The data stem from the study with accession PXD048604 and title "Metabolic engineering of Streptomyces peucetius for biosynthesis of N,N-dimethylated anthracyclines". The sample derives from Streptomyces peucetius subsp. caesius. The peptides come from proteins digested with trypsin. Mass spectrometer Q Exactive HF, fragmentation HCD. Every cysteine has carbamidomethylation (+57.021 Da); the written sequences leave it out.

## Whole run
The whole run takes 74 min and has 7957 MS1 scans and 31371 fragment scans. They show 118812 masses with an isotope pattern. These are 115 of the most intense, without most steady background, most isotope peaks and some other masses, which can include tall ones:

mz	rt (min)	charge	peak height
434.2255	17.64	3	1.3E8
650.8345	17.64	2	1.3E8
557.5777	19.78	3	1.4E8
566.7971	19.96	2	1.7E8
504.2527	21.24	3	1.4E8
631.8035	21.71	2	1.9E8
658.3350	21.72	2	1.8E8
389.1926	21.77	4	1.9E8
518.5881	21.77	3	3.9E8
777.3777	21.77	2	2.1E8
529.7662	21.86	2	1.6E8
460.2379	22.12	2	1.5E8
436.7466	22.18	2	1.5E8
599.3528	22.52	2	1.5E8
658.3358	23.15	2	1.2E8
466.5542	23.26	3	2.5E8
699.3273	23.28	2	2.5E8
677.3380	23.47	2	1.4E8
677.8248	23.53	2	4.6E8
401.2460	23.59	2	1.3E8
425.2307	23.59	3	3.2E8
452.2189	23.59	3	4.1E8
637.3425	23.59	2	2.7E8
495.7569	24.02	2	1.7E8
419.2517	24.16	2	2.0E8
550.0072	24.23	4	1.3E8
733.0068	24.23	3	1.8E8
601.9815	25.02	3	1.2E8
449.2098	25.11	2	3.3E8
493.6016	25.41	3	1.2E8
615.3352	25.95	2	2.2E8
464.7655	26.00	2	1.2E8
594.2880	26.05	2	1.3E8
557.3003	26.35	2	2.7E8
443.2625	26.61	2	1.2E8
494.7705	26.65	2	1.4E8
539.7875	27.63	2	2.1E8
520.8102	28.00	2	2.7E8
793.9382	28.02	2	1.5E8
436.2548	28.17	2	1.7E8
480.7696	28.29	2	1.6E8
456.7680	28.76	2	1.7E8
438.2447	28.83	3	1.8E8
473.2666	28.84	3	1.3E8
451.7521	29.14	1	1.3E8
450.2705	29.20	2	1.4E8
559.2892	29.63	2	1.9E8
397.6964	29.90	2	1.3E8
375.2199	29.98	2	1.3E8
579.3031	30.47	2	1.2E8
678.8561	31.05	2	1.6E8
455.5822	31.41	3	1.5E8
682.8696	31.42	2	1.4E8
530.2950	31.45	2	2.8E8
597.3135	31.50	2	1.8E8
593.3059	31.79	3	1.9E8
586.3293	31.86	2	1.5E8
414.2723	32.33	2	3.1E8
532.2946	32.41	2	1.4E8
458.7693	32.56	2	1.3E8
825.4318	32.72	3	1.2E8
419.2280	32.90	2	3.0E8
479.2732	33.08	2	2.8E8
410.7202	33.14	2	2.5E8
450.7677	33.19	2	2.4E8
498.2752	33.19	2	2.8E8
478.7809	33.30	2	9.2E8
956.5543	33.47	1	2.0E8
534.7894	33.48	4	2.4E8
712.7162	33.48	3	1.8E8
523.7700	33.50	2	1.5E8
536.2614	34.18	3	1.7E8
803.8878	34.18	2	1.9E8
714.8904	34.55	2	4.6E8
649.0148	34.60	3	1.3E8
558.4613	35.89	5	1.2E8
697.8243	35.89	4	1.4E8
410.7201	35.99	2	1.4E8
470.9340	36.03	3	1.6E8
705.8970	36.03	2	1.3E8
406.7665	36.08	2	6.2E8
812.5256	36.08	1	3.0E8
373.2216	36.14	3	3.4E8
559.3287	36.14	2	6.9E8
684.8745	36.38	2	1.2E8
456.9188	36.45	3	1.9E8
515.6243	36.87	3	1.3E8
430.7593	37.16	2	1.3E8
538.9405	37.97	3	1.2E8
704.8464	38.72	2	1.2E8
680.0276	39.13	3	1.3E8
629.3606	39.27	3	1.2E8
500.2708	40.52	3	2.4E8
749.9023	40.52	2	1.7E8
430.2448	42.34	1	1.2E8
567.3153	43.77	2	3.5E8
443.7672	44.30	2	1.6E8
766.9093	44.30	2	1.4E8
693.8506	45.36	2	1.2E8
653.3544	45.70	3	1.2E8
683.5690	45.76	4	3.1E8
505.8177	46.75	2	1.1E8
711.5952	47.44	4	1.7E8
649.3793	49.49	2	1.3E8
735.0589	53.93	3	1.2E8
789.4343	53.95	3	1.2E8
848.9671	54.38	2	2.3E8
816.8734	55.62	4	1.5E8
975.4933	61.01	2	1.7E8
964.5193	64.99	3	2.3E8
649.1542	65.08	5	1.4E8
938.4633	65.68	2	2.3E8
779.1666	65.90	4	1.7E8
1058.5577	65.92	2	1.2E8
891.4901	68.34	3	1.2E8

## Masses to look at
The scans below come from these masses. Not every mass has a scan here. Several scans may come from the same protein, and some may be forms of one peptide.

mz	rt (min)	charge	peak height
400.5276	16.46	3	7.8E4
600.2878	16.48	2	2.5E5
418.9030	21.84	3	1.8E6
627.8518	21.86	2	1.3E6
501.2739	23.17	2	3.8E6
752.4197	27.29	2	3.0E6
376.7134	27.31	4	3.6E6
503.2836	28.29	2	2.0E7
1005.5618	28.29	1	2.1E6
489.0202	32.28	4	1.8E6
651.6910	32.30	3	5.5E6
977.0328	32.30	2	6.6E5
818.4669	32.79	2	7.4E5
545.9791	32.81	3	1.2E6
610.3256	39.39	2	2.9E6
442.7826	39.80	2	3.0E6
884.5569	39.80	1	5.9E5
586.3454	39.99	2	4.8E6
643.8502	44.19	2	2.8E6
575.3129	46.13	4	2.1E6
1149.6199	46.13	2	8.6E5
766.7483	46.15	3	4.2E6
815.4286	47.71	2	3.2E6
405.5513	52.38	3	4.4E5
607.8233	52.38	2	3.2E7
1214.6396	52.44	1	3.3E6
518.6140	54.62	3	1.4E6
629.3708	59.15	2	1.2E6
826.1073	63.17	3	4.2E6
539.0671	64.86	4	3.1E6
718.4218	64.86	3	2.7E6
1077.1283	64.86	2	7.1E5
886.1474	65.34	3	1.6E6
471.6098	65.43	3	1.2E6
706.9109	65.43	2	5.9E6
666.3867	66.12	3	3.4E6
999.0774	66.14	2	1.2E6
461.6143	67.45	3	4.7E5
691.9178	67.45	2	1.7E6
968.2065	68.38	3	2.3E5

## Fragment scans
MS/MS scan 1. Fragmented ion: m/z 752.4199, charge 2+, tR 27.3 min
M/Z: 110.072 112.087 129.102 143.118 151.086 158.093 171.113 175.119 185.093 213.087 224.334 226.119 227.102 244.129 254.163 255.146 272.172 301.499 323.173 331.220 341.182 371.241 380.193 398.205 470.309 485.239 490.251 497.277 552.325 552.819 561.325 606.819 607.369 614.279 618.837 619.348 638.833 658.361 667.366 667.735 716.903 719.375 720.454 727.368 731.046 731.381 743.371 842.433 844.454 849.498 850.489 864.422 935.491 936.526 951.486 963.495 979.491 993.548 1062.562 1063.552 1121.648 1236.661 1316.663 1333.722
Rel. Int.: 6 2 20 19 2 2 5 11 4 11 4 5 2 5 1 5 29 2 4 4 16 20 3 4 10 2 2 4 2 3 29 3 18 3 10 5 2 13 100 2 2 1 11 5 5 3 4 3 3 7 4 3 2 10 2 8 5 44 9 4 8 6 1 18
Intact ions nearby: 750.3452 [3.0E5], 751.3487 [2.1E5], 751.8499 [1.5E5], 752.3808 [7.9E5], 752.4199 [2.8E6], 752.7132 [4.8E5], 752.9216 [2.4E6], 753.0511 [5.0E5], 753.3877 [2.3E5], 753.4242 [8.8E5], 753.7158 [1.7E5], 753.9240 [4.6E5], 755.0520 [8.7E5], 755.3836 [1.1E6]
Possible peptides:
#1 AVPDKGSELHVVPR	0.99
Fragment assignments:
  110.072 imm(H)
  112.087 imm(R-NH3)
  143.118 a(2)
  158.093 y(1)-NH3
  171.113 b(2)
  175.119 y(1)
  185.093 internal PD-CO
  213.087 internal PD
  244.129 internal DK
  254.163 y(2)-H2O
  255.146 y(2)-NH3
  272.172 y(2)
  341.182 internal PDK
  371.241 y(3)
  380.193 internal ELH
  398.205 internal PDKG
  470.309 y(4)
  485.239 internal PDKGS
  497.277 y(9)++
  552.325 y(10)-H2O++
  552.819 y(10)-NH3++
  561.325 y(10)++
  607.369 y(5)
  614.279 internal PDKGSE
  618.837 y(11)++
  658.361 y(12)-H2O++
  667.366 y(12)++
  716.903 y(13)++
  720.454 y(6)
  849.498 y(7)
  936.526 y(8)
  993.548 y(9)
  1121.648 y(10)
  1236.661 y(11)
  1333.722 y(12)

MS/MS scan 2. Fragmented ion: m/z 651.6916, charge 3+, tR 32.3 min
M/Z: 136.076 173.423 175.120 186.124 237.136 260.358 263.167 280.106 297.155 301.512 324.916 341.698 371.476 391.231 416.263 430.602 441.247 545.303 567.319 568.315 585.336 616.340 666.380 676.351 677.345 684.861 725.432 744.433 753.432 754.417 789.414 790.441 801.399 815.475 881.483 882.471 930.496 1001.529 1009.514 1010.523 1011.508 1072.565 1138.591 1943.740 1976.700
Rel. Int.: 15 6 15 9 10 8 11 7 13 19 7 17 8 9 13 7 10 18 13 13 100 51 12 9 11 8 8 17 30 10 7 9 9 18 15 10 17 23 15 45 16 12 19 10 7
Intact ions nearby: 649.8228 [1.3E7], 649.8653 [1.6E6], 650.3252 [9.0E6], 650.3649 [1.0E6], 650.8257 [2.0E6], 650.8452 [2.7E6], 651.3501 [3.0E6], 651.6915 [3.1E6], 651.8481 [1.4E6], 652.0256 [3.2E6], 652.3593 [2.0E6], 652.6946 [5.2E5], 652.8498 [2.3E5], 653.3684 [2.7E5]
Possible peptides:
#1 RVLTDPAQAADAKAELAGR	0.99
Fragment assignments:
  175.120 y(1)
  297.155 internal PAQ
  341.698 b(6)++
  416.263 y(4)
  441.247 b(8)++
  545.303 y(5)
  567.319 b(5)-H2O
  568.315 b(5)-NH3
  585.336 b(5)
  616.340 y(6)
  676.351 y(14)-NH3++
  684.861 y(14)++
  725.432 a(7)
  744.433 y(7)
  753.432 b(7)
  815.475 y(8)
  881.483 b(8)
  930.496 y(9)
  1001.529 y(10)
  1072.565 y(11)
  1138.591 b(11)

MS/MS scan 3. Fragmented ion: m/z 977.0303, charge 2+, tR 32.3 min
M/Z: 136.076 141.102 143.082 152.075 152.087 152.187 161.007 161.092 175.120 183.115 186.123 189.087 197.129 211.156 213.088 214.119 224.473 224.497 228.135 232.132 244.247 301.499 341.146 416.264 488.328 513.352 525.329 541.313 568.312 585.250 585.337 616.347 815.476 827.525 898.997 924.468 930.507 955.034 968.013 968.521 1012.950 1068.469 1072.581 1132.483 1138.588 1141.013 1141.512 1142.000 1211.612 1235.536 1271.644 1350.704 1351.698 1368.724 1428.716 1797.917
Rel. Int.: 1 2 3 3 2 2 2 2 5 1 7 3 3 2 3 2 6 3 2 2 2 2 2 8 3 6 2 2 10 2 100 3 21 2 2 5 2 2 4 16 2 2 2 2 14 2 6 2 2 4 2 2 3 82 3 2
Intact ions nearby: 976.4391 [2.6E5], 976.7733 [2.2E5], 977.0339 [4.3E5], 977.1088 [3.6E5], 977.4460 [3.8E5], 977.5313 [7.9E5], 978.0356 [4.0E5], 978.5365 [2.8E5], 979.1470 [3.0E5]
The same neutral mass as scan 2, in a different charge state and at about the same time. The peaks in common include that scan's b(5), b(11), y(1), y(4), y(6), y(8), y(9) and y(11).
Possible peptides:
#1 RVLTDPAQAADAKAELAGR	0.90
Fragment assignments:
  143.082 internal AA
  175.120 y(1)
  213.088 internal DP
  416.264 y(4)
  568.312 b(5)-NH3
  585.337 b(5)
  616.347 y(6)
  815.476 y(8)
  930.507 y(9)
  968.521 prec-NH3++
  1072.581 y(11)
  1138.588 b(11)
  1350.704 y(14)-H2O
  1351.698 y(14)-NH3
  1368.724 y(14)

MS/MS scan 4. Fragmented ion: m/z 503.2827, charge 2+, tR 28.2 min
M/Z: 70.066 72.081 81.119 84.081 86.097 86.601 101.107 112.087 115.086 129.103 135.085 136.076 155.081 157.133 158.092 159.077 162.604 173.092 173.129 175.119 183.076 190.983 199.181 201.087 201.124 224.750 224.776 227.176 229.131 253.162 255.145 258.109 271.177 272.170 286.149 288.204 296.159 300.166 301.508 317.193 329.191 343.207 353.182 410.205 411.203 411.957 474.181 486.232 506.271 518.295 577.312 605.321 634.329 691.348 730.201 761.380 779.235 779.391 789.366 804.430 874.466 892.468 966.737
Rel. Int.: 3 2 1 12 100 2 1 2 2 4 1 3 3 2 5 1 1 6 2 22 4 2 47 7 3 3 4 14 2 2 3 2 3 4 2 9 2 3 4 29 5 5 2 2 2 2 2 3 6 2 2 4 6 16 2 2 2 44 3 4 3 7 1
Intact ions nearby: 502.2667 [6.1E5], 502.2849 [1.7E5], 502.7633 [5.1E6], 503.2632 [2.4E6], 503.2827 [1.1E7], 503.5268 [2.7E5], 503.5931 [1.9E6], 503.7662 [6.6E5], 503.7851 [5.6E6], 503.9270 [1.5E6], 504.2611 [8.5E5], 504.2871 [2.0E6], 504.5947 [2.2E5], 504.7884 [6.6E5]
Possible peptides:
#1 ILSSSTELR	0.99
Source protein: ATP synthase subunit delta (atpH, A0ABY6IBP6)
Fragment assignments:
  86.097 imm(L/I)
  112.087 imm(R-NH3)
  158.092 y(1)-NH3
  173.129 internal LS-CO
  175.119 y(1)
  199.181 a(2)
  201.124 internal LS
  227.176 b(2)
  271.177 y(2)-NH3
  288.204 y(2)
  518.295 y(4)
  605.321 y(5)
  761.380 y(7)-H2O
  779.391 y(7)
  874.466 y(8)-H2O
  892.468 y(8)
Another precursor seems to contribute: EALGGAYAPR, 2+, precursor 502.76. Ions: b(2) 201.087, y(2) 272.170, y(3) 343.207, y(4) 506.271, y(5) 577.312, y(6) 634.329

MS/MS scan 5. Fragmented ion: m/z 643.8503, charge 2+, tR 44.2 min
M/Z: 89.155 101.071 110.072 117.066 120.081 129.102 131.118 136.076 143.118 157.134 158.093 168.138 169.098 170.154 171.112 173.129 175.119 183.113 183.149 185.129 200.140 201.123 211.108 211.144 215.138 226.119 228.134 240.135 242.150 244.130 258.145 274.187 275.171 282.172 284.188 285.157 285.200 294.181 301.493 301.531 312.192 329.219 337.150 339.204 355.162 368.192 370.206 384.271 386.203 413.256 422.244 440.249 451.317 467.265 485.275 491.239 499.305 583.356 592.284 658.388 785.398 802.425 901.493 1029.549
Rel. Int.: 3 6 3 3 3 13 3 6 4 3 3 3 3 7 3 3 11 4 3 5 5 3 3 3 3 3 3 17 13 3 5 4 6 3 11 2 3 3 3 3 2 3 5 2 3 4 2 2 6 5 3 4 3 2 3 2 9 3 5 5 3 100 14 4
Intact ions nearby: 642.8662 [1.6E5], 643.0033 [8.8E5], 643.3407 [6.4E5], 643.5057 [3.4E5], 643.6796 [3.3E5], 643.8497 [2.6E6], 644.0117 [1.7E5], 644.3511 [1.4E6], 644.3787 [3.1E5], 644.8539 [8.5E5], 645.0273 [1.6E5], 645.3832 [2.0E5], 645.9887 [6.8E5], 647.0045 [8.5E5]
Possible peptides:
#1 GSLQVPITAMGGR	0.99
Fragment assignments:
  101.071 imm(Q)
  117.066 a(2)
  158.093 y(1)-NH3
  173.129 internal SL-CO
  175.119 y(1)
  183.113 internal SL-H2O
  183.149 internal PI-CO
  200.140 internal QV-CO
  201.123 internal SL
  211.144 internal PI
  215.138 internal IT
  228.134 internal QV
  240.135 b(3)-H2O
  242.150 internal LQ
  258.145 b(3)
  294.181 internal PIT-H2O
  312.192 internal PIT
  368.192 b(4)-H2O
  386.203 b(4)
  467.265 b(5)-H2O
  485.275 b(5)
  491.239 y(5)
  592.284 y(6)
  785.398 y(8)-NH3
  802.425 y(8)
  901.493 y(9)
  1029.549 y(10)

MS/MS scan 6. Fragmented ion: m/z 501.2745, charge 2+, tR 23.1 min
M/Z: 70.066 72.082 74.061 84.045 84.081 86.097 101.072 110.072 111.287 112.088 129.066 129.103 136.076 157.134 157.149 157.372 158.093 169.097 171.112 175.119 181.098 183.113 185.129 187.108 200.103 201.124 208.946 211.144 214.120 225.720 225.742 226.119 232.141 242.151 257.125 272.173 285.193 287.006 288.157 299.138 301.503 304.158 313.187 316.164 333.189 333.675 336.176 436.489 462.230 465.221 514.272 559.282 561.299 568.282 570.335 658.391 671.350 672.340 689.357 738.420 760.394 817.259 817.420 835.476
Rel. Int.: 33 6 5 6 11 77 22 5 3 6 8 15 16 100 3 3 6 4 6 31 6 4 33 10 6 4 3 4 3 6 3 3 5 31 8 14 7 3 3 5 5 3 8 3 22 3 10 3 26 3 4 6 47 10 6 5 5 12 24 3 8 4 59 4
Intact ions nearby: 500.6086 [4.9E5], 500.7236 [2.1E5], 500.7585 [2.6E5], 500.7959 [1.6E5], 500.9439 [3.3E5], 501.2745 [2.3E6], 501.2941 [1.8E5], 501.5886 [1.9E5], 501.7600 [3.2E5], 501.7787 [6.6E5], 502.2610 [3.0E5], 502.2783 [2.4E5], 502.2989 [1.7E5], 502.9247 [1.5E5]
Possible peptides:
#1 ALGAQVETGR	0.99
Source protein: D-aminoacyl-tRNA deacylase (dtd, A0ABY6IAV9)
Fragment assignments:
  72.082 imm(V)
  74.061 imm(T)
  84.045 imm(E-H2O)
  86.097 imm(L/I)
  101.072 imm(Q)
  112.088 imm(R-NH3)
  129.066 internal GA
  157.134 a(2)
  158.093 y(1)-NH3
  171.112 internal LG
  175.119 y(1)
  185.129 b(2)
  200.103 internal AQ
  232.141 y(2)
  242.151 b(3)
  257.125 internal GAQ
  285.193 a(4)
  313.187 b(4)
  316.164 y(3)-NH3
  333.189 y(3)
  336.176 y(6)-H2O++
  462.230 y(4)
  561.299 y(5)
  671.350 y(6)-H2O
  689.357 y(6)
  760.394 y(7)
  817.420 y(8)

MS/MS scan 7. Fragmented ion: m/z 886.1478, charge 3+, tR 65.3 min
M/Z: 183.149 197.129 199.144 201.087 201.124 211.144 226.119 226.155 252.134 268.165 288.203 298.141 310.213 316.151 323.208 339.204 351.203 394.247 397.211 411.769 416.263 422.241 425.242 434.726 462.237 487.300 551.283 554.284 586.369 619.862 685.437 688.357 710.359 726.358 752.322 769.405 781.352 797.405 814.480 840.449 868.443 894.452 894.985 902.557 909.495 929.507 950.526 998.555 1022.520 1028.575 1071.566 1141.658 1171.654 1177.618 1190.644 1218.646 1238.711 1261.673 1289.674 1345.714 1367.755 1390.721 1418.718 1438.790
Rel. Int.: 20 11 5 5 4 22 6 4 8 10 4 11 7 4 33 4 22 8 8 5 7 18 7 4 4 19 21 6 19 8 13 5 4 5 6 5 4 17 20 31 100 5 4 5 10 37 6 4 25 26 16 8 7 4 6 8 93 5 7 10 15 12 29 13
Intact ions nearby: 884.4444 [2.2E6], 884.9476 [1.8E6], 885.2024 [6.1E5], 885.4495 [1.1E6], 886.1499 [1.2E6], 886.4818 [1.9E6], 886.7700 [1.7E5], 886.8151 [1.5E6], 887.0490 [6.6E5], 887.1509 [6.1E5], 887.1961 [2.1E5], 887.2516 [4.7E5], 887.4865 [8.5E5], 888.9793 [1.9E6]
Possible peptides:
#1 RPTWNAAAPGPVAEPLVDEVVAQLR	0.99
Source protein: D-aminoacyl-tRNA deacylase (dtd, A0ABY6IAV9)
Fragment assignments:
  183.149 internal PL-CO
  197.129 internal PV
  199.144 internal VV
  201.087 internal AE
  211.144 internal PL
  226.119 internal APG
  252.134 internal PGP
  268.165 internal PVA
  288.203 y(2)
  298.141 internal AEP
  310.213 internal PLV
  351.203 internal PGPV
  397.211 internal PVAE
  416.263 y(3)
  422.241 internal PGPVA
  425.242 internal PLVD
  434.726 b(8)++
  487.300 y(4)
  551.283 b(11)-H2O++
  554.284 internal PLVDE
  586.369 y(5)
  619.862 y(11)++
  685.437 y(6)
  797.405 b(7)
  814.480 y(7)
  840.449 a(8)
  868.443 b(8)
  929.507 y(8)
  1022.520 b(10)
  1028.575 y(9)
  1141.658 y(10)
  1190.644 a(12)
  1218.646 b(12)
  1238.711 y(11)
  1289.674 b(13)
  1367.755 y(12)
  1390.721 a(14)
  1418.718 b(14)
  1438.790 y(13)

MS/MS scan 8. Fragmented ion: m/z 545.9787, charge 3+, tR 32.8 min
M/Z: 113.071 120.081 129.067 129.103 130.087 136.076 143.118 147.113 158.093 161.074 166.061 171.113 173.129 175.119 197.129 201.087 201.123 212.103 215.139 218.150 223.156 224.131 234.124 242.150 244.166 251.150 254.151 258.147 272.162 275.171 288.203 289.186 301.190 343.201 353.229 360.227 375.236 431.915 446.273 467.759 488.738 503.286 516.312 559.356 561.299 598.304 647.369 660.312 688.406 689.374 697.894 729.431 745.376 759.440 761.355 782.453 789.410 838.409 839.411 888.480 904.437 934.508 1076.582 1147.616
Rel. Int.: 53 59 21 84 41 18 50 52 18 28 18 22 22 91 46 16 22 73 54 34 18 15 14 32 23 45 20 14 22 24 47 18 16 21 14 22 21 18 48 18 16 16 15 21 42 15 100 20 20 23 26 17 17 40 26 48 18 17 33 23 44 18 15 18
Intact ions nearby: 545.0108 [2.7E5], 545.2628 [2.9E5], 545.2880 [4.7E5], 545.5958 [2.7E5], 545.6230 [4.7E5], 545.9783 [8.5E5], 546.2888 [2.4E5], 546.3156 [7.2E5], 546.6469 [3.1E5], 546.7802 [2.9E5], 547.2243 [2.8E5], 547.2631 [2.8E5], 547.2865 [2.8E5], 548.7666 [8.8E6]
Possible peptides:
#1 AGLTPVRPGQVAEAAAK	0.90
Fragment assignments:
  129.067 b(2)
  129.103 y(1)-H2O
  130.087 y(1)-NH3
  147.113 y(1)
  201.123 y(2)-NH3
  218.150 y(2)
  242.150 b(3)
  272.162 y(3)-NH3
  289.186 y(3)
  343.201 b(4)
  353.229 internal PVR
  360.227 y(4)
  647.369 y(13)++
  689.374 y(14)-NH3++
  697.894 y(14)++

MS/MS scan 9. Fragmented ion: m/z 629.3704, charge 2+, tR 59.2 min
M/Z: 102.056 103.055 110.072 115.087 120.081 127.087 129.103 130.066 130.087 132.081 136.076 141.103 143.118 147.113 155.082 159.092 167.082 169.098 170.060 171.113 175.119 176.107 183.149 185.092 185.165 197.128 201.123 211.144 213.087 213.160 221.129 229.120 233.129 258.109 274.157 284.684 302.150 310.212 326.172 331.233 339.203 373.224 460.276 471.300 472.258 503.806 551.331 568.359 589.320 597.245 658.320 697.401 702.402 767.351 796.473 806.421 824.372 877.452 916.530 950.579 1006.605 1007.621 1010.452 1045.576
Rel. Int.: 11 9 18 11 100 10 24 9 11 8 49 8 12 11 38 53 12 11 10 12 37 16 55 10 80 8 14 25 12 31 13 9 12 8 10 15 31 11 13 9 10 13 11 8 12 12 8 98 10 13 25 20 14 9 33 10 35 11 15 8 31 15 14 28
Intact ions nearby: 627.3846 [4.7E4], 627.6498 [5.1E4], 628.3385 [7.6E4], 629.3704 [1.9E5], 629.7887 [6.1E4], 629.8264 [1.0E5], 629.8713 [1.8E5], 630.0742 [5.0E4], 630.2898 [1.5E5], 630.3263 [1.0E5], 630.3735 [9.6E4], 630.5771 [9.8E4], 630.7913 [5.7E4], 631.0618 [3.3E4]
Possible peptides:
#1 IVETLIEEALK	0.99
Fragment assignments:
  102.056 imm(E)
  129.103 y(1)-H2O
  130.087 y(1)-NH3
  147.113 y(1)
  185.165 a(2)
  213.160 b(2)
  331.233 y(3)
  460.276 y(4)
  589.320 y(5)
  702.402 y(6)
  916.530 y(8)
  1045.576 y(9)
Another precursor seems to contribute: FTWGGIFCDR, 2+, precursor 629.79. Ions: y(1) 175.119, y(4) 597.245, y(6) 767.351, y(7) 824.372, y(8) 1010.452

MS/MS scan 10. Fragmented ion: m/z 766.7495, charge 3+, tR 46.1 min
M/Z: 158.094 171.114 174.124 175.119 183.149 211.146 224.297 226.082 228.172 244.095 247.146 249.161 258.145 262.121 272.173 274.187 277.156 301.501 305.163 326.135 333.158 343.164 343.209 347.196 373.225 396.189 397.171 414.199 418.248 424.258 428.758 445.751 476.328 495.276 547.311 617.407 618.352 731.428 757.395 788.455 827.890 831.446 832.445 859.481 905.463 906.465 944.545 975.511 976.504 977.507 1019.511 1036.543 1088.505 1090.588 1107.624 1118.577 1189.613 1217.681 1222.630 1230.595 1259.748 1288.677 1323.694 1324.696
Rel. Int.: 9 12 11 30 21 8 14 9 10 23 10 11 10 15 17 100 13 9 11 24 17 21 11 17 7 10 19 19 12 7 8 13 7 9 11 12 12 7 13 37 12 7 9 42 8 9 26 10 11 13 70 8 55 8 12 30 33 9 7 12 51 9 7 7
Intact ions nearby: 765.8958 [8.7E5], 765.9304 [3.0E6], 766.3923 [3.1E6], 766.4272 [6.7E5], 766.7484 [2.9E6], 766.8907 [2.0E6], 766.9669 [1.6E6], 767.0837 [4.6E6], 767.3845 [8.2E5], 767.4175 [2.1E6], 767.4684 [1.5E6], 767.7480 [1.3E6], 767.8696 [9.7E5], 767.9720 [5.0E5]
Possible peptides:
#1 KVYLIDDKTDYGVGLATVAEK	0.99
Fragment assignments:
  211.146 b(2)-NH3
  228.172 b(2)
  258.145 y(2)-H2O
  347.196 y(3)
  373.225 b(3)-H2O
  547.311 y(5)
  617.407 b(5)
  618.352 y(6)
  731.428 y(7)
  788.455 y(8)
  832.445 b(15)-NH3++
  944.545 y(10)
  976.504 b(18)++
  1090.588 y(11)-NH3
  1107.624 y(11)
  1222.630 y(12)
  1323.694 y(13)
  1324.696 y(13) M+1

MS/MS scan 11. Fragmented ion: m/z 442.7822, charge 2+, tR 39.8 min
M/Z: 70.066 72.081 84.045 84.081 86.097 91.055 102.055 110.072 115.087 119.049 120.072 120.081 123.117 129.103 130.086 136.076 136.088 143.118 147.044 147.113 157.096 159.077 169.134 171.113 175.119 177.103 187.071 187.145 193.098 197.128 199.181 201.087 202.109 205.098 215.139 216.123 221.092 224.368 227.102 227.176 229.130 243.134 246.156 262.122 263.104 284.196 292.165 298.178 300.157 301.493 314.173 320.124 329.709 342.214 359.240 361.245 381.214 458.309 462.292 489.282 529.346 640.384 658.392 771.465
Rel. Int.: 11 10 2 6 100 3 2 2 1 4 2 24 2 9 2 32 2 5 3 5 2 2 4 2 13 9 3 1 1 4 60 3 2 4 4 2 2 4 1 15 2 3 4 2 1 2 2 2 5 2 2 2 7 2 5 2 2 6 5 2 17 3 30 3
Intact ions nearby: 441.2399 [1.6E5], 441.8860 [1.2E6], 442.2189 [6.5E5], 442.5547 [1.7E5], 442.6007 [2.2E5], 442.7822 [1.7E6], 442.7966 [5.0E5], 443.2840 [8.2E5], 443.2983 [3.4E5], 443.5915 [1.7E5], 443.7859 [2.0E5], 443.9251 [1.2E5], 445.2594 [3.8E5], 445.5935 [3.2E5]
Possible peptides:
#1 LLEAVIAR	0.99
Fragment assignments:
  72.081 imm(V)
  84.045 imm(E-H2O)
  86.097 imm(L/I)
  102.055 imm(E)
  143.118 internal AV-CO
  171.113 internal AV
  175.119 y(1)
  199.181 a(2)
  201.087 internal EA
  215.139 internal LE-CO
  227.176 b(2)
  229.130 y(2)-NH3
  243.134 internal LE
  246.156 y(2)
  284.196 internal AVI
  300.157 internal EAV
  314.173 internal LEA
  342.214 y(3)-NH3
  359.240 y(3)
  458.309 y(4)
  529.346 y(5)
  640.384 y(6)-H2O
  658.392 y(6)

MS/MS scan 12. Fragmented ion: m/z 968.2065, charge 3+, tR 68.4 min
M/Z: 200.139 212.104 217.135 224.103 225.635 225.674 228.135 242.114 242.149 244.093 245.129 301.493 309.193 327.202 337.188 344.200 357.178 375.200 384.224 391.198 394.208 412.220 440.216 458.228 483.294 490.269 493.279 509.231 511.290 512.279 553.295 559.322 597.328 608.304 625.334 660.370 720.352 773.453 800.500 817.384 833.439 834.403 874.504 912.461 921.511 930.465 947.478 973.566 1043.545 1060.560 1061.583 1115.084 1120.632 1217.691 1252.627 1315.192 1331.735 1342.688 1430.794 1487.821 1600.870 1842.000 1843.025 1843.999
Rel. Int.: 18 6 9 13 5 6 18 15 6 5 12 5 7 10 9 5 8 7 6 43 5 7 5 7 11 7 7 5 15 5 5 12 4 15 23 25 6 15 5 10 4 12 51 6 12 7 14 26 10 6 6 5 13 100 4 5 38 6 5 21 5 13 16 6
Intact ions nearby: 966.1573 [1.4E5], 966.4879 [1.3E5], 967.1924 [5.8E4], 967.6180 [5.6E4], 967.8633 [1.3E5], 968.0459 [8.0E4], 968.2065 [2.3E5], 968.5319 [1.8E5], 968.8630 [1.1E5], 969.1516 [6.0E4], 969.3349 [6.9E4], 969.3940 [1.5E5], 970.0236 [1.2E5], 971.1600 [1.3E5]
Possible peptides:
#1 NLYVTDGALIPGSIGVNPFVTITALAER with an M+1 precursor	0.90
Fragment assignments:
  200.139 a(2)
  212.104 internal NP
  217.135 internal PF-CO
  224.103 internal PGS-H2O
  228.135 b(2)
  242.114 internal PGS
  242.149 internal GAL
  244.093 internal DGA
  245.129 internal PF
  344.200 internal PFV
  357.178 internal DGAL
  375.200 y(3)
  384.224 internal IGVN
  391.198 b(3)
  412.220 internal PGSIG
  490.269 b(4)
  511.290 internal PGSIGV
  559.322 y(5)
  660.370 y(6)
  773.453 y(7)
  817.384 b(8)-NH3
  834.403 b(8)
  874.504 y(8)
  921.511 y(18)++
  930.465 b(9)-NH3
  947.478 b(9)
  973.566 y(9)
  1043.545 b(10)-NH3
  1060.560 b(10)
  1120.632 y(10)
  1217.691 y(11)
  1331.735 y(12)
  1430.794 y(13)
  1487.821 y(14)
  1842.000 y(18)

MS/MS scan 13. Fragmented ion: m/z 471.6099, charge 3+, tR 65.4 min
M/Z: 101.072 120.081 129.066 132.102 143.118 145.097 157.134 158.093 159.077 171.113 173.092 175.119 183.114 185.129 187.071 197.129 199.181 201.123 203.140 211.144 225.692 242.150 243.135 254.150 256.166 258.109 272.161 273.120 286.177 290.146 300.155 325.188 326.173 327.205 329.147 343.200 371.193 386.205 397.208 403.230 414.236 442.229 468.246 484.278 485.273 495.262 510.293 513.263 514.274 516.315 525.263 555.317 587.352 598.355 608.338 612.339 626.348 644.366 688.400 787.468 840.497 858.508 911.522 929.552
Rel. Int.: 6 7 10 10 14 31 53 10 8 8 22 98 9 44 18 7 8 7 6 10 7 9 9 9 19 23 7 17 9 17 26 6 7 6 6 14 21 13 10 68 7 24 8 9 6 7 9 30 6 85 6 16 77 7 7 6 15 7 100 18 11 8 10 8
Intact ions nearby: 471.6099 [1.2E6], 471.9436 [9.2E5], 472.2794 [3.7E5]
Possible peptides:
#1 LAGELAAVTALLDR	0.99
Source protein: ATP synthase subunit delta (atpH, A0ABY6IBP6)
Fragment assignments:
  101.072 internal AG-CO
  129.066 internal AG
  143.118 internal AV-CO
  145.097 internal TA-CO
  157.134 a(2)
  158.093 y(1)-NH3
  159.077 internal GE-CO
  171.113 internal AV
  173.092 internal TA
  175.119 y(1)
  183.114 internal VT-H2O
  185.129 b(2)
  187.071 internal GE
  201.123 internal VT
  242.150 b(3)
  243.135 internal EL
  254.150 internal AVT-H2O
  256.166 internal LAA
  258.109 internal AGE
  272.161 internal AVT
  273.120 y(2)-NH3
  286.177 internal TAL
  290.146 y(2)
  300.155 internal GEL
  343.200 a(4)
  371.193 b(4)
  386.205 y(3)-NH3
  403.230 y(3)
  484.278 b(5)
  516.315 y(4)
  555.317 b(6)
  587.352 y(5)
  598.355 a(7)
  608.338 b(7)-H2O
  626.348 b(7)
  688.400 y(6)
  787.468 y(7)
  840.497 y(8)-H2O
  858.508 y(8)

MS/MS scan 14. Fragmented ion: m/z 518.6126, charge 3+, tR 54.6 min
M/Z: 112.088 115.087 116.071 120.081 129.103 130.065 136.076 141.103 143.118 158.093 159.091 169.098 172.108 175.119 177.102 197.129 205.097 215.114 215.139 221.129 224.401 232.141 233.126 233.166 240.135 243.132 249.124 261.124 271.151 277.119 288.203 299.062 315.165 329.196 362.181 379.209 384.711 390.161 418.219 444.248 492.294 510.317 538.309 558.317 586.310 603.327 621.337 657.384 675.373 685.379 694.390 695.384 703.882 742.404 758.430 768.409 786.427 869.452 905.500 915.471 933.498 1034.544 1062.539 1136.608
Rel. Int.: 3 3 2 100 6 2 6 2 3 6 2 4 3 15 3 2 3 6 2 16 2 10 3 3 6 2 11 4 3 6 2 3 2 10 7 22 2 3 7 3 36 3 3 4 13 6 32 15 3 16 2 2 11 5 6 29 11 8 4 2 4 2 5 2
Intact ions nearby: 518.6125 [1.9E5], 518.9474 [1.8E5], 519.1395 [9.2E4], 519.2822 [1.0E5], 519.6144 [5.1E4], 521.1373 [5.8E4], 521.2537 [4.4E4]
Possible peptides: not identified

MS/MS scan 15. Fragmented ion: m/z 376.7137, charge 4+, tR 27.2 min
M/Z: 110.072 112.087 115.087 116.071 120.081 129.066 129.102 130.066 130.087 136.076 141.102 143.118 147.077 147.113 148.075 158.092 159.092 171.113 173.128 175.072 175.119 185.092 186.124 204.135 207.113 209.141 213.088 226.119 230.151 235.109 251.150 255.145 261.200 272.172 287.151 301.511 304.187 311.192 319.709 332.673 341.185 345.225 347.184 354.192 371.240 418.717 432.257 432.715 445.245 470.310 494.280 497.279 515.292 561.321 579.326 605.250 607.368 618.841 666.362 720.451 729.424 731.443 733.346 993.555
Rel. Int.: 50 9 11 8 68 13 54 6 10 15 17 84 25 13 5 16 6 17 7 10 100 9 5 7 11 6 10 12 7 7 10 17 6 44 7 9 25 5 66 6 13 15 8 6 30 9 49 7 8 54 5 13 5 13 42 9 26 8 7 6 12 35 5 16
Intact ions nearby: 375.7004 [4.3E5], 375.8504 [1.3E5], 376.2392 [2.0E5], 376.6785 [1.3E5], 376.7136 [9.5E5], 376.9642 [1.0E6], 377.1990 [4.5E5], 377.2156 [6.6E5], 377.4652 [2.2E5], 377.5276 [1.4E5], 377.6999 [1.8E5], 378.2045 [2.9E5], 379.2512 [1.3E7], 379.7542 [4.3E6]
The same neutral mass as scan 1, in a different charge state and at about the same time. The peaks in common include that scan's y(3), y(4), y(5), y(6), y(9), y(9)++, y(10)++ and y(11)++.
Possible peptides:
#1 AVPDKGSELHVVPR	0.99
Fragment assignments:
  110.072 imm(H)
  112.087 imm(R-NH3)
  143.118 a(2)
  158.092 y(1)-NH3
  171.113 b(2)
  175.119 y(1)
  185.092 internal PD-CO
  186.124 y(3)++
  213.088 internal PD
  251.150 internal LH
  255.145 y(2)-NH3
  272.172 y(2)
  304.187 y(5)++
  341.185 internal PDK
  371.240 y(3)
  445.245 y(12)+++
  470.310 y(4)
  497.279 y(9)++
  561.321 y(10)++
  607.368 y(5)
  618.841 y(11)++
  720.451 y(6)
  993.555 y(9)

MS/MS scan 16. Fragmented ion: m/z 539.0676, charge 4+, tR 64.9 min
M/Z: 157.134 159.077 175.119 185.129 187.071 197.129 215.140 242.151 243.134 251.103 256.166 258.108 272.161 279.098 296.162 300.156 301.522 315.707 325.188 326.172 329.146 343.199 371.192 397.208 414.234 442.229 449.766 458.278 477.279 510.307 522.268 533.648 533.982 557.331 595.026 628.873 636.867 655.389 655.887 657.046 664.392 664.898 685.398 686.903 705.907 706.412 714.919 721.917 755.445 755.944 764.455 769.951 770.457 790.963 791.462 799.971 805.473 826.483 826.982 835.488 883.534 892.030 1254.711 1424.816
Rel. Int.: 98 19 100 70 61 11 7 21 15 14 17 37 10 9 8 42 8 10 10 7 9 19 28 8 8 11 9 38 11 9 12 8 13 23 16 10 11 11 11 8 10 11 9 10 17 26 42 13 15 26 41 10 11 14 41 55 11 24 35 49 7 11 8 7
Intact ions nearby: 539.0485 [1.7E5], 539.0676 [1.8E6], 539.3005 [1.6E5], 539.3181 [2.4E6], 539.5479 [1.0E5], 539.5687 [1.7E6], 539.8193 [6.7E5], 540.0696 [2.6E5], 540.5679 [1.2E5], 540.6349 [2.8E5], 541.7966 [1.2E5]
Relative to scan 13, this peptide measures about 740.43 Da heavier. Shared peaks include scan 13's b(2), b(3), b(4) and y(1).
Possible peptides:
#1 LAGELAAVTALLDREVSLRR	0.99
Source protein: ATP synthase subunit delta (atpH, A0ABY6IBP6)
Fragment assignments:
  157.134 a(2)
  159.077 internal GE-CO
  175.119 y(1)
  185.129 b(2)
  187.071 internal GE
  215.140 internal EL-CO
  242.151 b(3)
  243.134 internal EL
  256.166 internal LAA
  258.108 internal AGE
  272.161 internal AVT
  300.156 internal GEL
  315.707 y(5)++
  343.199 a(4)
  371.192 b(4)
  449.766 y(7)-NH3++
  458.278 y(7)++
  533.648 y(14)+++
  533.982 y(14)+++ M+1
  557.331 y(15)+++
  595.026 y(16)+++
  628.873 y(10)++
  655.389 y(11)-H2O++
  655.887 y(11)-NH3++
  657.046 y(18)+++
  664.392 y(11)++
  664.898 y(11)++ M+1
  705.907 y(12)-H2O++
  706.412 y(12)-NH3++
  714.919 y(12)++
  755.445 y(13)-H2O++
  755.944 y(13)-NH3++
  764.455 y(13)++
  790.963 y(14)-H2O++
  791.462 y(14)-NH3++
  799.971 y(14)++
  826.982 y(15)-NH3++
  835.488 y(15)++
  883.534 y(16)-NH3++
  892.030 y(16)++

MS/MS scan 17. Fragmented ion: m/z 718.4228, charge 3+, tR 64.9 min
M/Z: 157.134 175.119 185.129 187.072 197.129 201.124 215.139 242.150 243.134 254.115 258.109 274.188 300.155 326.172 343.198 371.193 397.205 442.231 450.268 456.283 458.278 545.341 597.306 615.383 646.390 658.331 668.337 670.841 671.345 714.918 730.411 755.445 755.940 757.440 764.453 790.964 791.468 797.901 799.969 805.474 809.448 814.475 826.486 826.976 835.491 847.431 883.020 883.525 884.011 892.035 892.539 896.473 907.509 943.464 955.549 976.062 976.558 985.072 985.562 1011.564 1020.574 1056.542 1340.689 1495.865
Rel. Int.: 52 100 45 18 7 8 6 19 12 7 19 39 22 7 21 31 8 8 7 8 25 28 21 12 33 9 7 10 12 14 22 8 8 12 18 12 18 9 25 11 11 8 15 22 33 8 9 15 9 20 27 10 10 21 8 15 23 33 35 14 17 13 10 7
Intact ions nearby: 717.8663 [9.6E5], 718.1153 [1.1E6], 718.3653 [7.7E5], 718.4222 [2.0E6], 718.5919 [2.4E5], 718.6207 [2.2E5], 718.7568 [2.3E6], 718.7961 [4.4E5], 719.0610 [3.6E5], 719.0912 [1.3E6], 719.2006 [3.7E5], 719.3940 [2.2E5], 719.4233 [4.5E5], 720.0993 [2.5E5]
The same neutral mass as scan 16, in a different charge state and at about the same time. Recurring here: that scan's b(4), y(1), y(7)++, y(12)++, y(13)++, y(14)++, y(15)++ and y(16)++.
Possible peptides:
#1 LAGELAAVTALLDREVSLRR	0.99
Source protein: ATP synthase subunit delta (atpH, A0ABY6IBP6)
Fragment assignments:
  157.134 a(2)
  175.119 y(1)
  185.129 b(2)
  187.072 internal GE
  201.124 internal VT
  215.139 internal EL-CO
  242.150 b(3)
  243.134 internal EL
  258.109 internal AGE
  300.155 internal GEL
  343.198 a(4)
  371.193 b(4)
  458.278 y(7)++
  714.918 y(12)++
  755.445 y(13)-H2O++
  755.940 y(13)-NH3++
  764.453 y(13)++
  790.964 y(14)-H2O++
  791.468 y(14)-H2O++ M+1
  799.969 y(14)++
  826.486 y(15)-H2O++
  826.976 y(15)-NH3++
  835.491 y(15)++
  883.020 y(16)-H2O++
  883.525 y(16)-NH3++
  892.035 y(16)++
  892.539 y(16)++ M+1
  976.062 y(18)-H2O++
  976.558 y(18)-NH3++
  985.072 y(18)++
  1020.574 y(19)++

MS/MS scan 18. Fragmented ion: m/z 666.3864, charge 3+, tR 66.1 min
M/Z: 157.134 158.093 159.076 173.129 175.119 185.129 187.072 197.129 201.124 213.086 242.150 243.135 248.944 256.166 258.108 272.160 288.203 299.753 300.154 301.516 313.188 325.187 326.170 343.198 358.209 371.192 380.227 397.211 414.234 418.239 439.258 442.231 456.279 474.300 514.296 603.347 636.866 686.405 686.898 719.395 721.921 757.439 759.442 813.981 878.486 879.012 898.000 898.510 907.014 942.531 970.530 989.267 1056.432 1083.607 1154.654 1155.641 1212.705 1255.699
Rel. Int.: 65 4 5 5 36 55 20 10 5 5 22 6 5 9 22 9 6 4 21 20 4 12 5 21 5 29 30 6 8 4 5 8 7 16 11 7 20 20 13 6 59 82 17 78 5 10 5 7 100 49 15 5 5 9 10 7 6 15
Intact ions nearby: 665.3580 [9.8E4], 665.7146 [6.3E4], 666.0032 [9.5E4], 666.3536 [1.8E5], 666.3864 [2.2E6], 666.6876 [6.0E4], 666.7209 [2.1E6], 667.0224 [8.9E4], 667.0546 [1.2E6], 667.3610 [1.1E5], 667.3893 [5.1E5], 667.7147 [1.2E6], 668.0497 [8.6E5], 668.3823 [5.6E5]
Compared with scan 16, this peptide measures about 156.10 Da lighter. The peaks in common include that scan's b(2), b(3), b(4) and y(1). Shifted by that mass, divided by the ion's charge: that scan's y(7)++ to 380.227 (y(6)++ here), y(12)++ to 636.866 (y(11)++ here), y(13)++ to 686.405 (y(12)++ here), y(14)++ to 721.921 (y(13)++ here), y(15)++ to 757.439 (y(14)++ here).
Possible peptides:
#1 LAGELAAVTALLDREVSLR	0.99
Source protein: ATP synthase subunit delta (atpH, A0ABY6IBP6)
Fragment assignments:
  157.134 a(2)
  158.093 y(1)-NH3
  159.076 internal GE-CO
  173.129 internal VT-CO
  175.119 y(1)
  185.129 b(2)
  187.072 internal GE
  201.124 internal VT
  242.150 b(3)
  243.135 internal EL
  256.166 internal LAA
  258.108 internal AGE
  272.160 internal AVT
  288.203 y(2)
  300.154 internal GEL
  343.198 a(4)
  358.209 y(3)-NH3
  371.192 b(4)
  380.227 y(6)++
  474.300 y(4)
  603.347 y(5)
  636.866 y(11)++
  686.405 y(12)++
  721.921 y(13)++
  757.439 y(14)++
  759.442 y(6)
  813.981 y(15)++
  898.000 y(17)-H2O++
  907.014 y(17)++
  942.531 y(18)++
  970.530 y(8)-NH3
  1083.607 y(9)-NH3
  1154.654 y(10)-NH3
  1255.699 y(11)-NH3

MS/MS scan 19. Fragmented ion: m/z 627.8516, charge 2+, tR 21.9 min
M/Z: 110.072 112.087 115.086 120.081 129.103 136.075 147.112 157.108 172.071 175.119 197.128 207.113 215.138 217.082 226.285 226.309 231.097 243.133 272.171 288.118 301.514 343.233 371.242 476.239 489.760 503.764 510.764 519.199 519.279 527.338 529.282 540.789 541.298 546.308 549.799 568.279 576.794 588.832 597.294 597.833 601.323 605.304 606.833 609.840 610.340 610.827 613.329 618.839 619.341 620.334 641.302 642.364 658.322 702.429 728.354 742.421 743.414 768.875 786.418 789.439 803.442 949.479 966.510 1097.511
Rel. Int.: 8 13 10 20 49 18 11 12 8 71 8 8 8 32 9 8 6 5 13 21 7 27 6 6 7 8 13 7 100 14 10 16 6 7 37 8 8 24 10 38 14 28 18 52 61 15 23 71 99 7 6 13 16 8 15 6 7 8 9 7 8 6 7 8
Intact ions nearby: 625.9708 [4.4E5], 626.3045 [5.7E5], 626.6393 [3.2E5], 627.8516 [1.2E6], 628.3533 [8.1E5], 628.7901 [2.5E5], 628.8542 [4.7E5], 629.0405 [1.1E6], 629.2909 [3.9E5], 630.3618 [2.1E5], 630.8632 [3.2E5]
Possible peptides:
#1 ELVRDDRVPR	0.99
Source protein: PHP domain-containing protein (OGH68_24100, A0ABY6IB51)
Fragment assignments:
  112.087 imm(R-NH3)
  157.108 y(1)-H2O
  175.119 y(1)
  215.138 a(2)
  243.133 b(2)
  272.171 y(2)
  371.242 y(3)
  527.338 y(4)
  540.789 b(9)++
  613.329 b(5)
  618.839 prec-H2O++
  619.341 prec-NH3++
  642.364 y(5)
  728.354 b(6)
  966.510 b(8)-NH3

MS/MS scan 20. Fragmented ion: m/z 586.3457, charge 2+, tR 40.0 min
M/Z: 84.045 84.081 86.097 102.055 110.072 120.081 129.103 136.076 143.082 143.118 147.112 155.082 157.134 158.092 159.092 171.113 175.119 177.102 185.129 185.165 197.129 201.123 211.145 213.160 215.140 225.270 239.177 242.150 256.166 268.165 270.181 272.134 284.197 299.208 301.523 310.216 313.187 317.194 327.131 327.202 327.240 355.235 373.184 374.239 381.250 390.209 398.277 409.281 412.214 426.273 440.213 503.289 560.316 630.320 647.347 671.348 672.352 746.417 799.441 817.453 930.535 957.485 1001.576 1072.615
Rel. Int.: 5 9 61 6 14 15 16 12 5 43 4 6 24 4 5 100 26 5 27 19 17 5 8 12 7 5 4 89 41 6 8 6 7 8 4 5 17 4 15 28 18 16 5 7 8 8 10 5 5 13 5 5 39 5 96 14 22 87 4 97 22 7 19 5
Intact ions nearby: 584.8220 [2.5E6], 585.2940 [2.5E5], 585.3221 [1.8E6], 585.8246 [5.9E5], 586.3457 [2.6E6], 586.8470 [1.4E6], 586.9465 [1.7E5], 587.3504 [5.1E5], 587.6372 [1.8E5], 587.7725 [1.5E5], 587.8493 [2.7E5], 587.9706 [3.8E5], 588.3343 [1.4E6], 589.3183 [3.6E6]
Possible peptides:
#1 VAALAVSGLTNR	0.99
Fragment assignments:
  86.097 imm(L/I)
  143.082 internal AA
  143.118 a(2)
  157.134 internal AL-CO
  158.092 y(1)-NH3
  171.113 b(2)
  175.119 y(1)
  185.129 internal AL
  197.129 internal LT-H2O
  215.140 internal LT
  242.150 b(3)
  256.166 internal AAL
  272.134 y(2)-NH3
  284.197 internal LAV
  327.202 internal AALA
  327.240 a(4)
  355.235 b(4)
  373.184 y(3)-NH3
  390.209 y(3)
  398.277 a(5)
  426.273 b(5)
  503.289 y(4)
  560.316 y(5)
  630.320 y(6)-NH3
  647.347 y(6)
  746.417 y(7)
  799.441 y(8)-H2O
  817.453 y(8)
  930.535 y(9)
  1001.576 y(10)
  1072.615 y(11)

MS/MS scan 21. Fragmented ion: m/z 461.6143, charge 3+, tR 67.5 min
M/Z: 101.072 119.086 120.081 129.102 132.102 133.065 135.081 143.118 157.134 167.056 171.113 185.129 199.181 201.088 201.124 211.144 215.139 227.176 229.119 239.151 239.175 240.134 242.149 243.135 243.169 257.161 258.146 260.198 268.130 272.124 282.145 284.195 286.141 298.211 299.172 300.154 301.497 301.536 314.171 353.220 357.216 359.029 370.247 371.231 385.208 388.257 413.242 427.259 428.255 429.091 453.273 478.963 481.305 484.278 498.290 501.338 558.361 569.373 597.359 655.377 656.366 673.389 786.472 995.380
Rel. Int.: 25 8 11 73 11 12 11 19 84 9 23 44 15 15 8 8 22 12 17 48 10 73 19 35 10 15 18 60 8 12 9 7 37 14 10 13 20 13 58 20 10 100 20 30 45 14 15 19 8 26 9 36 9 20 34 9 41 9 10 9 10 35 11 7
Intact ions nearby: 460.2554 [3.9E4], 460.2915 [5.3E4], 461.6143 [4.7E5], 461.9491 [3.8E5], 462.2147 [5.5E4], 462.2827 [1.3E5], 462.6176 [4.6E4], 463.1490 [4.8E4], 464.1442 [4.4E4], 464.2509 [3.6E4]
Possible peptides:
#1 ALIEAVIDGLQKL	0.99
Source protein: DUF742 domain-containing protein (OGH68_12050, A0ABY6I587)
Fragment assignments:
  101.072 imm(Q)
  132.102 y(1)
  157.134 a(2)
  185.129 b(2)
  243.169 y(2)-NH3
  260.198 y(2)
  282.145 internal EAV-H2O
  284.195 internal AVI
  286.141 internal IDG
  298.211 b(3)
  299.172 internal GLQ
  300.154 internal EAV
  314.171 internal IEA
  370.247 y(3)-H2O
  371.231 y(3)-NH3
  385.208 internal VIDG
  388.257 y(3)
  413.242 internal IEAV
  427.259 b(4)
  498.290 b(5)
  501.338 y(4)
  558.361 y(5)
  597.359 b(6)
  655.377 y(6)-H2O
  656.366 y(6)-NH3
  673.389 y(6)
  786.472 y(7)

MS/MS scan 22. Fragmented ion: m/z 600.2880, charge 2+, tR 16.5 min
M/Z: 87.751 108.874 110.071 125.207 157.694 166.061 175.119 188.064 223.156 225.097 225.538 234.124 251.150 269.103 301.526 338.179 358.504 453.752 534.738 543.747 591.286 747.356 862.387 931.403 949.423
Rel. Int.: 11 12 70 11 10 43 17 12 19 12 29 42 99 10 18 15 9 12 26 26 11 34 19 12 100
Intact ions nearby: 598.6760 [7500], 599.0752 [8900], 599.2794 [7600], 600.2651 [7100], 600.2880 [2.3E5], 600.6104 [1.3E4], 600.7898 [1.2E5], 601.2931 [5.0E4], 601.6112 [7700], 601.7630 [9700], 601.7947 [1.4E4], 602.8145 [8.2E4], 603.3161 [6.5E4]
Possible peptides:
#1 LHSDAATEAER	0.99
Fragment assignments:
  110.071 imm(H)
  175.119 y(1)
  223.156 a(2)
  225.097 internal HS
  251.150 b(2)
  338.179 b(3)
  534.738 y(10)-H2O++
  543.747 y(10)++
  591.286 prec-H2O++
  747.356 y(7)
  862.387 y(8)
  931.403 y(9)-H2O
  949.423 y(9)

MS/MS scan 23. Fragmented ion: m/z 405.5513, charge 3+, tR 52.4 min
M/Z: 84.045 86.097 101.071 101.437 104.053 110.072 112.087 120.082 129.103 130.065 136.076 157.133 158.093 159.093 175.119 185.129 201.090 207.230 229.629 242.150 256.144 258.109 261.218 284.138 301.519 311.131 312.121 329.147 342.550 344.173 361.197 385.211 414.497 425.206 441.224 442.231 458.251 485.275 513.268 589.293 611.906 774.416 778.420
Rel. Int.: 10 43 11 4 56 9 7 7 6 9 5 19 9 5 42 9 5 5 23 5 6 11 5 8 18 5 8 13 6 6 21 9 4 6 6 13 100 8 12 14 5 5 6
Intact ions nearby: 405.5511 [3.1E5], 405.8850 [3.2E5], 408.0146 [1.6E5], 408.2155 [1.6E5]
Possible peptides:
#1 ALQEALMPWR	0.99
Fragment assignments:
  84.045 imm(E-H2O)
  86.097 imm(L/I)
  101.071 imm(Q)
  104.053 imm(M)
  112.087 imm(R-NH3)
  157.133 a(2)
  158.093 y(1)-NH3
  159.093 imm(W)
  175.119 y(1)
  185.129 b(2)
  229.629 y(3)++
  242.150 internal LQ
  256.144 internal PW-CO
  258.109 internal QE
  284.138 internal PW
  329.147 internal QEA
  344.173 y(2)-NH3
  361.197 y(2)
  425.206 b(4)-NH3
  441.224 y(3)-NH3
  442.231 b(4)
  458.251 y(3)
  485.275 a(5)
  513.268 b(5)
  589.293 y(4)

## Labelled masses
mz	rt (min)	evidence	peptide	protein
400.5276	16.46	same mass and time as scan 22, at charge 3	LHSDAATEAER	-
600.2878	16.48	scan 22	LHSDAATEAER	-
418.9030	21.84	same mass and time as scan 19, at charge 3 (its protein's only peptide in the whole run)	ELVRDDRVPR	PHP domain-containing protein (A0ABY6IB51) (rests on one peptide)
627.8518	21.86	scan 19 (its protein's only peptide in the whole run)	ELVRDDRVPR	PHP domain-containing protein (A0ABY6IB51) (rests on one peptide)
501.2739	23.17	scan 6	ALGAQVETGR	dtd
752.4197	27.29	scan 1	AVPDKGSELHVVPR	-
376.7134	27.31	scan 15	AVPDKGSELHVVPR	-
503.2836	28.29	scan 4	ILSSSTELR	atpH
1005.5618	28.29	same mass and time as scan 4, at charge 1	ILSSSTELR	atpH
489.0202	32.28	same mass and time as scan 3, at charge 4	RVLTDPAQAADAKAELAGR	-
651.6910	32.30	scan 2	RVLTDPAQAADAKAELAGR	-
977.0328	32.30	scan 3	RVLTDPAQAADAKAELAGR	-
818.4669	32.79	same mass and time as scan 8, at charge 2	AGLTPVRPGQVAEAAAK	-
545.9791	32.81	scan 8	AGLTPVRPGQVAEAAAK	-
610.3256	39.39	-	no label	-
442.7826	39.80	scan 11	LLEAVIAR	-
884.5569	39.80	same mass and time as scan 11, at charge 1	LLEAVIAR	-
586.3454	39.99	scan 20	VAALAVSGLTNR	-
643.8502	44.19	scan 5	GSLQVPITAMGGR	-
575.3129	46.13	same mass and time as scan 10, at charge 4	KVYLIDDKTDYGVGLATVAEK	-
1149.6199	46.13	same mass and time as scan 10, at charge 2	KVYLIDDKTDYGVGLATVAEK	-
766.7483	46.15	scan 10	KVYLIDDKTDYGVGLATVAEK	-
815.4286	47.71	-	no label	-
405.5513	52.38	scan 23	ALQEALMPWR	-
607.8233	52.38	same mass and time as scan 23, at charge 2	ALQEALMPWR	-
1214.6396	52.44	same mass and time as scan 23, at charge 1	ALQEALMPWR	-
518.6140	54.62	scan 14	no label	-
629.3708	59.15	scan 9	IVETLIEEALK	-
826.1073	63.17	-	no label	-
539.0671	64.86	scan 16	LAGELAAVTALLDREVSLRR	atpH
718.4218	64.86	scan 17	LAGELAAVTALLDREVSLRR	atpH
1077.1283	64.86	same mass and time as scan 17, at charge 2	LAGELAAVTALLDREVSLRR	atpH
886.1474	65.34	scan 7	RPTWNAAAPGPVAEPLVDEVVAQLR	dtd
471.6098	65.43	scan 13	LAGELAAVTALLDR	atpH
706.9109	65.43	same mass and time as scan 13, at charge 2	LAGELAAVTALLDR	atpH
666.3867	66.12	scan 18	LAGELAAVTALLDREVSLR	atpH
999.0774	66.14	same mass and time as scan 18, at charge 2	LAGELAAVTALLDREVSLR	atpH
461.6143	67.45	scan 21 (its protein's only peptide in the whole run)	ALIEAVIDGLQKL	DUF742 domain-containing protein (A0ABY6I587) (rests on one peptide)
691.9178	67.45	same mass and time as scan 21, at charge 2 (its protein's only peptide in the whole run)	ALIEAVIDGLQKL	DUF742 domain-containing protein (A0ABY6I587) (rests on one peptide)
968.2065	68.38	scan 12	NLYVTDGALIPGSIGVNPFVTITALAER with an M+1 precursor	-

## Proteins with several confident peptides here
- Scans 4, 13, 16, 17 and 18: 4 peptides of ATP synthase subunit delta (atpH, A0ABY6IBP6). These scans cover residues 30-49 and 130-138 of its 271 residues.
- Scans 6 and 7: 2 peptides of D-aminoacyl-tRNA deacylase (dtd, A0ABY6IAV9). These scans cover residues 90-124 of its 145 residues.